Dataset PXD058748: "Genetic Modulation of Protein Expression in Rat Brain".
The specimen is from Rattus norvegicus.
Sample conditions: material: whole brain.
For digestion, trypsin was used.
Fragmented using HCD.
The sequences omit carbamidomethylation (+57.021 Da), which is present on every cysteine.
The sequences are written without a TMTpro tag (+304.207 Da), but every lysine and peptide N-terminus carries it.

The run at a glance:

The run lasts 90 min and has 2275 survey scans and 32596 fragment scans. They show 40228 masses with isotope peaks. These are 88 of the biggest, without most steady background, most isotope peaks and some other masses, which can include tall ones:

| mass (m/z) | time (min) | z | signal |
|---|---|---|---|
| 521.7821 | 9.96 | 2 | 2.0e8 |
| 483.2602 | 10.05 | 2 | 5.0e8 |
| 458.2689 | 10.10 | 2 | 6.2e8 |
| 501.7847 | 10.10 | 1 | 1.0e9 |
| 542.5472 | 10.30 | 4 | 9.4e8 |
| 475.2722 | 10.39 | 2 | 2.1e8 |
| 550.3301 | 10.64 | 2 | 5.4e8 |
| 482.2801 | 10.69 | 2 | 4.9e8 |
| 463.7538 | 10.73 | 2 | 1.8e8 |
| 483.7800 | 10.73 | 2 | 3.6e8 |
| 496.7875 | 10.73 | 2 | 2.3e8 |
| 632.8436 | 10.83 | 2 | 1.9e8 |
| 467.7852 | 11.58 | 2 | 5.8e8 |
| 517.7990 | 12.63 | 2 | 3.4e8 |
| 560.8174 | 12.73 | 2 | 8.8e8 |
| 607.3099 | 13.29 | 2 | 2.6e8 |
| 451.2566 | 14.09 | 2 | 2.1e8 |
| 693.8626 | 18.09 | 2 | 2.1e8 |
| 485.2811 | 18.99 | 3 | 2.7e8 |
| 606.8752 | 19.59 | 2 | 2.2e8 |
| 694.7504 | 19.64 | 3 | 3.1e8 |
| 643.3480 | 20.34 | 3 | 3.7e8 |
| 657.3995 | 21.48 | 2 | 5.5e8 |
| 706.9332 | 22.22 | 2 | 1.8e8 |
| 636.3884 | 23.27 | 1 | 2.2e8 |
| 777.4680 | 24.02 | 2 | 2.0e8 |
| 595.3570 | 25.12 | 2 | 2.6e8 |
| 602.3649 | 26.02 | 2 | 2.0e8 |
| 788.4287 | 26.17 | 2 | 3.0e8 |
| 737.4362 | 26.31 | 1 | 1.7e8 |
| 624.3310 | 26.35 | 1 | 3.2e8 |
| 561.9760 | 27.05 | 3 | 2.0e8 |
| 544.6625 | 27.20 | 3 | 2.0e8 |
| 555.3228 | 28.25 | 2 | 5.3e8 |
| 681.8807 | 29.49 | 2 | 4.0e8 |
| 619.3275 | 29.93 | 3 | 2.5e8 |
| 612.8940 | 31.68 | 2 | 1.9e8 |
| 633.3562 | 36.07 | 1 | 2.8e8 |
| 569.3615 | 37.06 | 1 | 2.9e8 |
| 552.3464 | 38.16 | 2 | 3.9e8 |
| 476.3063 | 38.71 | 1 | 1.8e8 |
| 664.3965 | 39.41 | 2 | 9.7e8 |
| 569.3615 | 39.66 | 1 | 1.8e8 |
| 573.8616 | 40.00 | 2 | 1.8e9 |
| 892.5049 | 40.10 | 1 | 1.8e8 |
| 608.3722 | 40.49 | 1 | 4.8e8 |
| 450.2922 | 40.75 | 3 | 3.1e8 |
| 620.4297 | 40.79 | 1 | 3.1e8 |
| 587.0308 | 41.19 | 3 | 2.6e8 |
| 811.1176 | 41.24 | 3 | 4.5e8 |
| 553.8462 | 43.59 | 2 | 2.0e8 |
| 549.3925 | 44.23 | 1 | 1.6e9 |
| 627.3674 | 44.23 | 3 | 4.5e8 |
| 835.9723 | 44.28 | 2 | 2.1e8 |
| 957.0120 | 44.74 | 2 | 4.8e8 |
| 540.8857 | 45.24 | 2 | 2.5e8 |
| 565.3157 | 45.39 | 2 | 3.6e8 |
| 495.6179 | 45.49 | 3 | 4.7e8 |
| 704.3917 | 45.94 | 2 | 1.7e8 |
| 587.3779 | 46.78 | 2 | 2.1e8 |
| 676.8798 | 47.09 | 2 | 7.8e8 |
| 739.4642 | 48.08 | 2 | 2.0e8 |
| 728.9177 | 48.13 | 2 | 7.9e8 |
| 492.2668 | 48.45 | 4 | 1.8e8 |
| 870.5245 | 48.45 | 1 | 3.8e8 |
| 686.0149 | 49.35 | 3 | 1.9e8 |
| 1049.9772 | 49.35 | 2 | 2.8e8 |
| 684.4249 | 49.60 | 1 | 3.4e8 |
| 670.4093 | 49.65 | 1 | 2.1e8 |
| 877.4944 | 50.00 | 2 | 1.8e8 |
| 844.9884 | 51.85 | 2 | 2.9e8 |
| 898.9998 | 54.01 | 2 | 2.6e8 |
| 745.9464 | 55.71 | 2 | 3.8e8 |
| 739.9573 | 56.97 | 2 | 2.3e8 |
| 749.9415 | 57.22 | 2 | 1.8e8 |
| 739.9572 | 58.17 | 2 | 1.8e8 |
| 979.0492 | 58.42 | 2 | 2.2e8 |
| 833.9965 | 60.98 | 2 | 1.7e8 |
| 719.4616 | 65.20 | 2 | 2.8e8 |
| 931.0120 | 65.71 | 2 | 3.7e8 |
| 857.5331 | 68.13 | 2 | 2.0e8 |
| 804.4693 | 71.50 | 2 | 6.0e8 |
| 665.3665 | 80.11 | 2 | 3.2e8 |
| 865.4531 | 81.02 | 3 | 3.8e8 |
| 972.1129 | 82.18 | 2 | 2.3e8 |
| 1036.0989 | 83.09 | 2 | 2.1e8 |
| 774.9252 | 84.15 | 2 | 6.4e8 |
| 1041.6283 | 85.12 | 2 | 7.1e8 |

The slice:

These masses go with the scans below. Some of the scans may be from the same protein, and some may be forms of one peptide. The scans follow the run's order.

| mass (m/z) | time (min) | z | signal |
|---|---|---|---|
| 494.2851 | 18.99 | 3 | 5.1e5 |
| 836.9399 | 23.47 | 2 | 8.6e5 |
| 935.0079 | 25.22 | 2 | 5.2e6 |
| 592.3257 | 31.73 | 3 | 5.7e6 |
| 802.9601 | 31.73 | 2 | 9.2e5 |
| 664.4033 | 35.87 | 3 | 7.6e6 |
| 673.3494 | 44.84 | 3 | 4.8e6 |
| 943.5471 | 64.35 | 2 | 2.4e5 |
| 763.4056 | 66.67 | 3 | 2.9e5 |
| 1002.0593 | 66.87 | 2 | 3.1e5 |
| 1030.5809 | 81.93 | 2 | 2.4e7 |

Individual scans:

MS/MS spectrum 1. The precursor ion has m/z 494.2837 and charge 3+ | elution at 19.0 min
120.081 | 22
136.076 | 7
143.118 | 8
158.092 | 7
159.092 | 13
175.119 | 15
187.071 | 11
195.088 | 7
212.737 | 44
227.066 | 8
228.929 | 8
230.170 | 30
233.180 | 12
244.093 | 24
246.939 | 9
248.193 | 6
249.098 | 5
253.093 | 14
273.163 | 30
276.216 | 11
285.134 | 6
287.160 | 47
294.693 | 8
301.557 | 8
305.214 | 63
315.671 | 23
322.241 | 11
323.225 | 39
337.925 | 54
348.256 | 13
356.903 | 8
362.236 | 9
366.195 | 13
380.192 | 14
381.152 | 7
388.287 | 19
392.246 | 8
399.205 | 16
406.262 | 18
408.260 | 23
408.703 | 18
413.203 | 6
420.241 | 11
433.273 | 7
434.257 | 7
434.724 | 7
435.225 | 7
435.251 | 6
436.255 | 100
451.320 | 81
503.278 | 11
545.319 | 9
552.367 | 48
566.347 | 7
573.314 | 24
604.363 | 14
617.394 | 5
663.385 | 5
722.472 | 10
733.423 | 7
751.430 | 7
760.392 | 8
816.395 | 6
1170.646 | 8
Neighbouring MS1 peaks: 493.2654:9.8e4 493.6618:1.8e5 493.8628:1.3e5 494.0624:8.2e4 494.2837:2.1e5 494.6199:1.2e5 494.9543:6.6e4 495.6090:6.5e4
Matched peaks:
451.320  y(1)
552.367  y(2)
722.472  y(4)
436.255  b(1)
573.314  b(2)
287.160  b(2)^2
315.671  b(3)^2
380.192  b(4)^2
816.395  b(5)
408.703  b(5)^2
408.260  a(1)
545.319  a(2)
244.093  internal GEG
381.152  internal HGEG
305.214  intact tag
Peptide: MHGEGLTK [secure]
From: ST8 alpha-N-acetyl-neuraminide alpha-2,8-sialyltransferase 3 (St8sia3, G3V8D0)

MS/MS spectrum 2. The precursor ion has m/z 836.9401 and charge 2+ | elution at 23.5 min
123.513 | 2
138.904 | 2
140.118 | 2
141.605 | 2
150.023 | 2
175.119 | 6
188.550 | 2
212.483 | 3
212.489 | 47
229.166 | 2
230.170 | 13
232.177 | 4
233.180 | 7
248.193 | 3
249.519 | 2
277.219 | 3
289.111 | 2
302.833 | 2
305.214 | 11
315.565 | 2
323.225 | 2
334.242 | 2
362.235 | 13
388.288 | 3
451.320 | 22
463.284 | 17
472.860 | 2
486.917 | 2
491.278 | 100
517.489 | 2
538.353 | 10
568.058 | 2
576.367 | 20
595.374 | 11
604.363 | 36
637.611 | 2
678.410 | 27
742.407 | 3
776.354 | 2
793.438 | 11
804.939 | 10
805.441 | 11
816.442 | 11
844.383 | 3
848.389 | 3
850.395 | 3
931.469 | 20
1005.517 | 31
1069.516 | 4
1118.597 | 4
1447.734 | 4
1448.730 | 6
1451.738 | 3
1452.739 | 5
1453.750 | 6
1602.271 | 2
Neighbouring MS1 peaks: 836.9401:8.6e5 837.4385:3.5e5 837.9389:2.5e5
Matched peaks:
451.320  y(1)
538.353  y(2)
595.374  y(3)
742.407  y(4)
1069.516  y(7)
362.235  b(1)
491.278  b(2)
604.363  b(3)
816.442  b(5)
931.469  b(6)
678.410  y(4)-64
793.438  y(5)-64
1005.517  y(7)-64
1118.597  y(8)-64
334.242  a(1)
463.284  a(2)
576.367  a(3)
804.939  p-64^2
305.214  intact tag
805.441  p-64^2 M+1
Peptide: GEIPDDM(ox)GSK [secure]
From: Disks large homolog 1 (Dlg1, Q62696)

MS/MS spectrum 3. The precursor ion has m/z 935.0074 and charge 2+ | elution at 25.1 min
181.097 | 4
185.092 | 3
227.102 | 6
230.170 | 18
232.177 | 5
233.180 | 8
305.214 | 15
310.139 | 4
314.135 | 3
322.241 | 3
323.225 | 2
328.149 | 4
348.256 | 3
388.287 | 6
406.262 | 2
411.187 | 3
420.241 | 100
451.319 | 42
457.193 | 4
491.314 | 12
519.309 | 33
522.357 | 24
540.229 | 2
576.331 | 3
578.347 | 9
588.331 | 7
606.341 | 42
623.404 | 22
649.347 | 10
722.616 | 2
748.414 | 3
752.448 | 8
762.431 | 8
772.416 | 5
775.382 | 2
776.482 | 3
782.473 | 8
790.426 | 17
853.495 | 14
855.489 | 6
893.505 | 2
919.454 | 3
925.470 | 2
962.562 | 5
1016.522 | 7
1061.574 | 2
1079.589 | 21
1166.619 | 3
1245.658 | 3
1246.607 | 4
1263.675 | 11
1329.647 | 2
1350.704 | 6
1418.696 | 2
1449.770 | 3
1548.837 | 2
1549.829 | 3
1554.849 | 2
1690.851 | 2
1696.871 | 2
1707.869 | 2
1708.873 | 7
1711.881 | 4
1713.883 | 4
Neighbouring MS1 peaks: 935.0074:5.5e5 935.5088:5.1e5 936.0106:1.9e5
Matched peaks:
451.319  y(1)
522.357  y(2)
623.404  y(3)
752.448  y(4)
853.495  y(5)
1079.589  y(7)
1166.619  y(8)
1263.675  y(9)
1350.704  y(10)
1449.770  y(11)
420.241  b(1)
519.309  b(2)
606.341  b(3)
790.426  b(5)
1016.522  b(7)
1246.607  b(9)
1418.696  b(11)
1061.574  y(7)-18
1245.658  y(9)-18
588.331  b(3)-18
772.416  b(5)-18
1329.647  b(10)-18
491.314  a(2)
578.347  a(3)
762.431  a(5)
185.092  internal SP
227.102  internal PE
310.139  internal PET-18
314.135  internal SPE
328.149  internal PET
411.187  internal PSPE
457.193  internal PETE
305.214  intact tag
Peptide: DVSPSPETETAK [secure]
From: Microtubule-associated protein 4 (Map4, Q5M7W5)

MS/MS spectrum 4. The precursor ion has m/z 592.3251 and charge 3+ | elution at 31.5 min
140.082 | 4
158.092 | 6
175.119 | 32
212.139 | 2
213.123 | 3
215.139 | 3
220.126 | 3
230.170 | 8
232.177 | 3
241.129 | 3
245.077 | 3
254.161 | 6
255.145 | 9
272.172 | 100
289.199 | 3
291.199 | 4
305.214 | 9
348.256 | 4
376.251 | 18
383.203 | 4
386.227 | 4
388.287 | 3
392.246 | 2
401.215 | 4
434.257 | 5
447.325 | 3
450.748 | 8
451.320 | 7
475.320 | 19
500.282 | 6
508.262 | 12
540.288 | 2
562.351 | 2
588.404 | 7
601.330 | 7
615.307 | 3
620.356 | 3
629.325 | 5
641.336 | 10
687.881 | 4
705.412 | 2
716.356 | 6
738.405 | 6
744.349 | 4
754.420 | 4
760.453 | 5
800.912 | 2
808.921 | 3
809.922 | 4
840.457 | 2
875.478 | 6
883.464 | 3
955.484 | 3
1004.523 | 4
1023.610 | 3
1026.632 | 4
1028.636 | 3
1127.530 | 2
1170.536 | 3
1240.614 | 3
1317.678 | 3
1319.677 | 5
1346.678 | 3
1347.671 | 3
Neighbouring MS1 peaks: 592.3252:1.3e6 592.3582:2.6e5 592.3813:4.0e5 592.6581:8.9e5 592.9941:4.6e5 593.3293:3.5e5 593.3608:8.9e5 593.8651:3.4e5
Matched peaks:
175.119  y(1)
272.172  y(2)
401.215  y(3)
386.227  y(6)^2
450.748  y(7)^2
508.262  y(8)^2
376.251  b(1)
475.320  b(2)
588.404  b(3)
760.453  b(5)
875.478  b(6)
1004.523  b(7)
687.881  b(10)^2
158.092  y(1)-17
254.161  y(2)-18
255.145  y(2)-17
383.203  y(3)-18
540.288  y(4)-17
641.336  y(5)-17
754.420  y(6)-17
883.464  y(7)-17
1170.536  y(10)-17
348.256  a(1)
447.325  a(2)
215.139  internal IT
245.077  internal DE
500.282  internal EITR
305.214  intact tag
Peptide: AVLGDDEITREPR [secure]
From: Disks large homolog 1 (Dlg1, Q62696)

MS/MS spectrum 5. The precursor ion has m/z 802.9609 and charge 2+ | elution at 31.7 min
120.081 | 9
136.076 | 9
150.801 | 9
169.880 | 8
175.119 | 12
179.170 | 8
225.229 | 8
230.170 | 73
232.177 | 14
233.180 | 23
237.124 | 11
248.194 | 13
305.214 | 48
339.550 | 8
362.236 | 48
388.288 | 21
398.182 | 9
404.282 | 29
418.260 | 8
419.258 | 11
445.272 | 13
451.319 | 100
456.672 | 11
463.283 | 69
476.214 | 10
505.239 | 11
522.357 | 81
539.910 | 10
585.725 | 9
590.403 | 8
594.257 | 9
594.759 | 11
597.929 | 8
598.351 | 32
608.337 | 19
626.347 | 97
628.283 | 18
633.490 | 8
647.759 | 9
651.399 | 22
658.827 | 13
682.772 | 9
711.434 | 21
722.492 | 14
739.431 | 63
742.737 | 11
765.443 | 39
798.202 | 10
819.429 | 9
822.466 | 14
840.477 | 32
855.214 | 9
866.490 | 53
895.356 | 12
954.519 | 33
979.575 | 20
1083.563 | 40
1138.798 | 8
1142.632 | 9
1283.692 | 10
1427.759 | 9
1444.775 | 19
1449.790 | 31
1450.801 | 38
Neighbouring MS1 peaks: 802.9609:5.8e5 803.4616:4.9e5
Matched peaks:
451.319  y(1)
522.357  y(2)
651.399  y(3)
765.443  y(4)
866.490  y(5)
979.575  y(6)
1142.632  y(7)
362.236  b(1)
463.283  b(2)
626.347  b(3)
739.431  b(4)
840.477  b(5)
954.519  b(6)
1083.563  b(7)
445.272  b(2)-18
608.337  b(3)-18
822.466  b(5)-18
598.351  a(3)
711.434  a(4)
136.076  Imm-Y
305.214  intact tag
Peptide: GTYLTNEAK [secure]
From: Cell adhesion molecule 2 (Cadm2, Q1WIM2)

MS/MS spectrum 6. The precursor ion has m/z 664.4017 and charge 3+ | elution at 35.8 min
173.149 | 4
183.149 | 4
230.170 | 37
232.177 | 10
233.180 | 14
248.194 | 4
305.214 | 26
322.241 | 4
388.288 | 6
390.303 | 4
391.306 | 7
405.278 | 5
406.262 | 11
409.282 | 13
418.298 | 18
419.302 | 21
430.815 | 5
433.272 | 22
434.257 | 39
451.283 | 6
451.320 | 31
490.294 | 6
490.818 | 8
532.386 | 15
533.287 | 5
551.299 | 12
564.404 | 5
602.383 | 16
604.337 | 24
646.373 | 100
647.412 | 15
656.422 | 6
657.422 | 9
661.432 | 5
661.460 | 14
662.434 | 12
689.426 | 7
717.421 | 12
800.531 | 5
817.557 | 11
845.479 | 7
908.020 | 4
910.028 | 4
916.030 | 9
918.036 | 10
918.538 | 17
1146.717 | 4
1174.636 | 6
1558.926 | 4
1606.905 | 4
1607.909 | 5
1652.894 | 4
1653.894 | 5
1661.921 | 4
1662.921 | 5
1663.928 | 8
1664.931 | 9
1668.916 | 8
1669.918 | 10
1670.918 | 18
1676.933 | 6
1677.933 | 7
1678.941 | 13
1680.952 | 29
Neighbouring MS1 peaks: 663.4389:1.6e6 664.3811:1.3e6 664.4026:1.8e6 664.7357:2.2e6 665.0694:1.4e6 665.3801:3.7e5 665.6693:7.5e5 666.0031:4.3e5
Matched peaks:
451.320  y(1)
564.404  y(2)
661.460  y(3)
817.557  y(4)
409.282  y(4)^2
1146.717  y(7)
1558.926  y(11)
433.272  b(1)
490.294  b(2)
604.337  b(3)
717.421  b(4)
845.479  b(5)
1174.636  b(8)
800.531  y(4)-17
405.278  a(1)
689.426  a(4)
305.214  intact tag
Peptide: QGNIQTLDRPIK [secure]
From: Potassium channel tetramerization domain containing 16 (Kctd16, A0ABK0M5I7)

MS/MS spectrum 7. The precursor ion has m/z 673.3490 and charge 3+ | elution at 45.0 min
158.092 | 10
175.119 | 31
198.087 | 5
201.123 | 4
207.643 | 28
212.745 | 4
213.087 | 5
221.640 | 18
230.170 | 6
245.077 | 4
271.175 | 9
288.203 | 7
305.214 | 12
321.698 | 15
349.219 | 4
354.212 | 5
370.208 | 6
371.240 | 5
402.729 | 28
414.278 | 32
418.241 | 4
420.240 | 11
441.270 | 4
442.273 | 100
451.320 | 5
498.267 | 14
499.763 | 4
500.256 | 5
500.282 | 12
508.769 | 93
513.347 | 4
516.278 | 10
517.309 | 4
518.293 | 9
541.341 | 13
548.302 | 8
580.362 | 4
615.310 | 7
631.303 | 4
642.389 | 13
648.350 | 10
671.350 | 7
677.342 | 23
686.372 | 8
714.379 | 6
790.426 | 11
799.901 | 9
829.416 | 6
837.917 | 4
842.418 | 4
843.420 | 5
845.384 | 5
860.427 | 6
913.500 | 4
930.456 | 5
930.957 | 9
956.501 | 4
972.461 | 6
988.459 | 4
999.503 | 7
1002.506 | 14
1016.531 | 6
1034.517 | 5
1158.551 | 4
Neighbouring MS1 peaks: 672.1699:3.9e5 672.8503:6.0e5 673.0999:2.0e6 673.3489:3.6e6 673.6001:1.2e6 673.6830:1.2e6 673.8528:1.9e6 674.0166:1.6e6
Matched peaks:
175.119  y(1)
418.241  y(4)
517.309  y(5)
648.350  y(6)
402.729  y(7)^2
1016.531  y(9)
508.769  y(9)^2
671.350  y(12)^2
799.901  y(15)^2
420.240  b(1)
548.302  b(3)
677.342  b(4)
790.426  b(5)
1002.506  b(7)
158.092  y(1)-17
500.282  y(5)-17
999.503  y(9)-17
499.763  y(9)-18^2
500.256  y(9)-17^2
213.087  internal PD
305.214  intact tag
Peptide: DGAELPDPDRMVVSGR [secure]
From: Cell adhesion molecule 2 (Cadm2, Q1WIM2)

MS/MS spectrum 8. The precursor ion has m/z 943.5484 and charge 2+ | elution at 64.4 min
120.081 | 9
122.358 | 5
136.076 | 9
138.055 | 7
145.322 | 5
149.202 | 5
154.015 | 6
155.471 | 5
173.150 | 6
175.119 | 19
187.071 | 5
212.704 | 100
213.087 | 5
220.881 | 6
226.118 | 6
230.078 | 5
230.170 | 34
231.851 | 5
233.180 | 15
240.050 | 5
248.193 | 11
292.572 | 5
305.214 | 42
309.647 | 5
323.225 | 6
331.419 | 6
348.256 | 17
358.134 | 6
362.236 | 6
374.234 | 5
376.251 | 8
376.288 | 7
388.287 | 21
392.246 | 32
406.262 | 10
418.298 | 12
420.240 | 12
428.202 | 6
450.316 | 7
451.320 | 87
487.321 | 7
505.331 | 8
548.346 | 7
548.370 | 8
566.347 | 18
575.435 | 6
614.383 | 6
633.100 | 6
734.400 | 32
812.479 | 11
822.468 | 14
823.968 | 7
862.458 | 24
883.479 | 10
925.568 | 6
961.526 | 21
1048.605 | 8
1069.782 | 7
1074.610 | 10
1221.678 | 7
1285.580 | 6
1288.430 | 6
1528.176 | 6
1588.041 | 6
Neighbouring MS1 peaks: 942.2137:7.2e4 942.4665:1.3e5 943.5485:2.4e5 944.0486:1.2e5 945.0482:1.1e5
Matched peaks:
451.320  y(1)
566.347  y(2)
812.479  y(4)
925.568  y(5)
392.246  b(1)
505.331  b(2)
734.400  b(4)
862.458  b(5)
961.526  b(6)
1074.610  b(7)
1221.678  b(8)
487.321  b(2)-18
358.134  internal NDQ
120.081  Imm-F
305.214  intact tag
Peptide: SINDQVLFVDK [secure]
From: Interleukin-18 (Il18, P97636)

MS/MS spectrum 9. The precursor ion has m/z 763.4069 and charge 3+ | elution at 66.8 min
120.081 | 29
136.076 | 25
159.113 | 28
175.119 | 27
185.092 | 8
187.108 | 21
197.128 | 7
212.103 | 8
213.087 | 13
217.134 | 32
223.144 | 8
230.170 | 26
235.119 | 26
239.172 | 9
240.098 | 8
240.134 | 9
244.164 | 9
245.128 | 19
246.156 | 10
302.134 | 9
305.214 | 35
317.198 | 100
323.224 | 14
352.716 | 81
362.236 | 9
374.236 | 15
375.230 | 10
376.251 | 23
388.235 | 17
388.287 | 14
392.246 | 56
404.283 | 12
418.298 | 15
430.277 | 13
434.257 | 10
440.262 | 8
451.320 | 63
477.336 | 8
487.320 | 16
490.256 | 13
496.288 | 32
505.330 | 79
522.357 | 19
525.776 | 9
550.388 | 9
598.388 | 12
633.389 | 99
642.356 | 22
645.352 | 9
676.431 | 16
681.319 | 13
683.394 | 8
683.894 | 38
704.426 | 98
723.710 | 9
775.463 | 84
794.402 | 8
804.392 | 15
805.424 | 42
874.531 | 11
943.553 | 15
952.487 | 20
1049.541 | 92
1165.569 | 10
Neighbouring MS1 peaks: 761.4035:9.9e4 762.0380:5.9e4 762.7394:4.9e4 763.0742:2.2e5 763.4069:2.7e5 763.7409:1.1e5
Matched peaks:
175.119  y(1)
246.156  y(2)
430.277  y(4)
392.246  b(1)
505.330  b(2)
633.389  b(3)
704.426  b(4)
775.463  b(5)
874.531  b(6)
642.356  y(6)-64
805.424  y(7)-64
952.487  y(8)-64
1049.541  y(9)-64
487.320  b(2)-18
943.553  b(7)-18
477.336  a(2)
676.431  a(4)
159.113  internal VS-28
185.092  internal DP-28
187.108  internal VS
213.087  internal DP
217.134  internal PF-28
245.128  internal PF
302.134  internal SVD
120.081  Imm-F
136.076  Imm-Y
305.214  intact tag
Peptide: SIQAAVSVDPFYEM(ox)LAAR [probable]
From: Cytohesin-2 (Cyth2, P63035)

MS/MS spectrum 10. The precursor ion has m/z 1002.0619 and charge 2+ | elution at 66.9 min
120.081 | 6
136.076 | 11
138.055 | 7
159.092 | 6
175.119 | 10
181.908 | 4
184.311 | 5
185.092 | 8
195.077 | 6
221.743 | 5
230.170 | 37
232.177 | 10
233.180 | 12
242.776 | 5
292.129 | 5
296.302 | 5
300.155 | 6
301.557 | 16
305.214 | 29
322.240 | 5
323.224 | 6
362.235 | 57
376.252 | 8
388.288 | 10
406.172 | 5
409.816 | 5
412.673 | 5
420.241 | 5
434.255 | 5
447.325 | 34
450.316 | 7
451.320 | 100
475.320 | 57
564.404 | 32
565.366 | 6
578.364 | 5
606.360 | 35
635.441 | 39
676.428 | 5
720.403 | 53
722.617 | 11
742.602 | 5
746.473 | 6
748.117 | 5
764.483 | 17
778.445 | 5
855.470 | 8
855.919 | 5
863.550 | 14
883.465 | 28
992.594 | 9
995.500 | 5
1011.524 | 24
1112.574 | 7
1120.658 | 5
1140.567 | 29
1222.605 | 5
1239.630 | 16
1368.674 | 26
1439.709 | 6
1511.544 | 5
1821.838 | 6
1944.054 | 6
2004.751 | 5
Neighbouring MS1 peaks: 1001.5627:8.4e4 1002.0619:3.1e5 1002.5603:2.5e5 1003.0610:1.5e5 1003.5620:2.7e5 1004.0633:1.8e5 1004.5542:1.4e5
Matched peaks:
451.320  y(1)
564.404  y(2)
635.441  y(3)
764.483  y(4)
863.550  y(5)
992.594  y(6)
1120.658  y(7)
362.235  b(1)
475.320  b(2)
606.360  b(3)
720.403  b(4)
883.465  b(5)
1011.524  b(6)
1140.567  b(7)
1239.630  b(8)
1368.674  b(9)
1439.709  b(10)
746.473  y(4)-18
1222.605  b(8)-17
447.325  a(2)
578.364  a(3)
855.470  a(5)
1112.574  a(7)
292.129  internal YQ
300.155  internal VEA
406.172  internal NYQ
136.076  Imm-Y
305.214  intact tag
Peptide: GIMNYQEVEALK [secure]
From: Interleukin-1 receptor accessory protein-like 1 (Il1rapl1, P59824)

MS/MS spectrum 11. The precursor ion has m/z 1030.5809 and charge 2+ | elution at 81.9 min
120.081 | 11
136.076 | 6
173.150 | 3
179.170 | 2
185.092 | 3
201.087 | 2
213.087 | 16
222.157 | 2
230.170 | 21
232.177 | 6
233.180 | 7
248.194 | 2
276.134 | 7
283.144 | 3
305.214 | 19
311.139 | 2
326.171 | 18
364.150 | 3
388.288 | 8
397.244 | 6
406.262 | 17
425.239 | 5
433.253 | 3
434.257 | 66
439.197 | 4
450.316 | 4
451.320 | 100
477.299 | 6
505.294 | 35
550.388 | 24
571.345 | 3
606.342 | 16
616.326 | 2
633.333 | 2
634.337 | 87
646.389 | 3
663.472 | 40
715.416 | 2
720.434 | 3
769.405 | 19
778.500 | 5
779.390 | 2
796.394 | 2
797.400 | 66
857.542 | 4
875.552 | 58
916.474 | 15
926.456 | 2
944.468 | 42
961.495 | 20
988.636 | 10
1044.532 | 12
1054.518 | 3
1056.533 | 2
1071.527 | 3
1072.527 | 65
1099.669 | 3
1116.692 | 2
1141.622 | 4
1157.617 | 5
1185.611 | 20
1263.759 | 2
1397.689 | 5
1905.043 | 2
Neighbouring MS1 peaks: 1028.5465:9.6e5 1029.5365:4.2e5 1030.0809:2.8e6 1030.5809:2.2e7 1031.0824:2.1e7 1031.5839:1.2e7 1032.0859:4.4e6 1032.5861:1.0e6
Matched peaks:
451.320  y(1)
550.388  y(2)
663.472  y(3)
778.500  y(4)
875.552  y(5)
988.636  y(6)
1116.692  y(7)
1263.759  y(8)
434.257  b(1)
505.294  b(2)
634.337  b(3)
797.400  b(4)
944.468  b(5)
1072.527  b(6)
1185.611  b(7)
1397.689  b(9)
857.542  y(5)-18
1099.669  y(7)-17
616.326  b(3)-18
779.390  b(4)-18
926.456  b(5)-18
1054.518  b(6)-18
406.262  a(1)
477.299  a(2)
606.342  a(3)
769.405  a(4)
916.474  a(5)
1044.532  a(6)
1157.617  a(7)
185.092  internal PD-28
201.087  internal AE
213.087  internal PD
276.134  internal FQ
283.144  internal YF-28
311.139  internal YF
326.171  internal LPD
364.150  internal AEY
425.239  internal PDLV
439.197  internal YFQ
120.081  Imm-F
136.076  Imm-Y
305.214  intact tag
Peptide: EAEYFQLPDLVK [secure]
From: Potassium channel tetramerization domain containing 16 (Kctd16, A0ABK0M5I7)

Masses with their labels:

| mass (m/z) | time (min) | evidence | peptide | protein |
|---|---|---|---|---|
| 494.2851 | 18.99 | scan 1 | MHGEGLTK | St8sia3 |
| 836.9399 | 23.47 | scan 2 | GEIPDDM(ox)GSK | Dlg1 |
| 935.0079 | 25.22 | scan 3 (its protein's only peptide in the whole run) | DVSPSPETETAK | Map4 (rests on one peptide) |
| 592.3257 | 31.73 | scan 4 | AVLGDDEITREPR | Dlg1 |
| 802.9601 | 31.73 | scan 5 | GTYLTNEAK | Cadm2 |
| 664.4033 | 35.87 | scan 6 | QGNIQTLDRPIK | Kctd16 |
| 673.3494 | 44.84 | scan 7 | DGAELPDPDRMVVSGR | Cadm2 |
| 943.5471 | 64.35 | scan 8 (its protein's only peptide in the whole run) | SINDQVLFVDK | Il18 (rests on one peptide) |
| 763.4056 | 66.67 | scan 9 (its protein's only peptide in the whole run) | SIQAAVSVDPFYEM(ox)LAAR | Cyth2 (rests on one peptide) |
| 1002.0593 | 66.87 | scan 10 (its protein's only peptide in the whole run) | GIMNYQEVEALK | Il1rapl1 (rests on one peptide) |
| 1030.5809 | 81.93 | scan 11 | EAEYFQLPDLVK | Kctd16 |

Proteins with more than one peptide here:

- Scans 2 and 4: 2 peptides of Disks large homolog 1 (Dlg1, Q62696). These scans cover residues 452-464 and 668-677 of its 911 residues.
- Scans 5 and 7: 2 peptides of Cell adhesion molecule 2 (Cadm2, Q1WIM2). These scans cover residues 264-279 and 397-405 of its 435 residues.
- Scans 6 and 11: 2 peptides of Potassium channel tetramerization domain containing 16 (Kctd16, A0ABK0M5I7). These scans cover residues 109-120 and 335-346 of its 427 residues.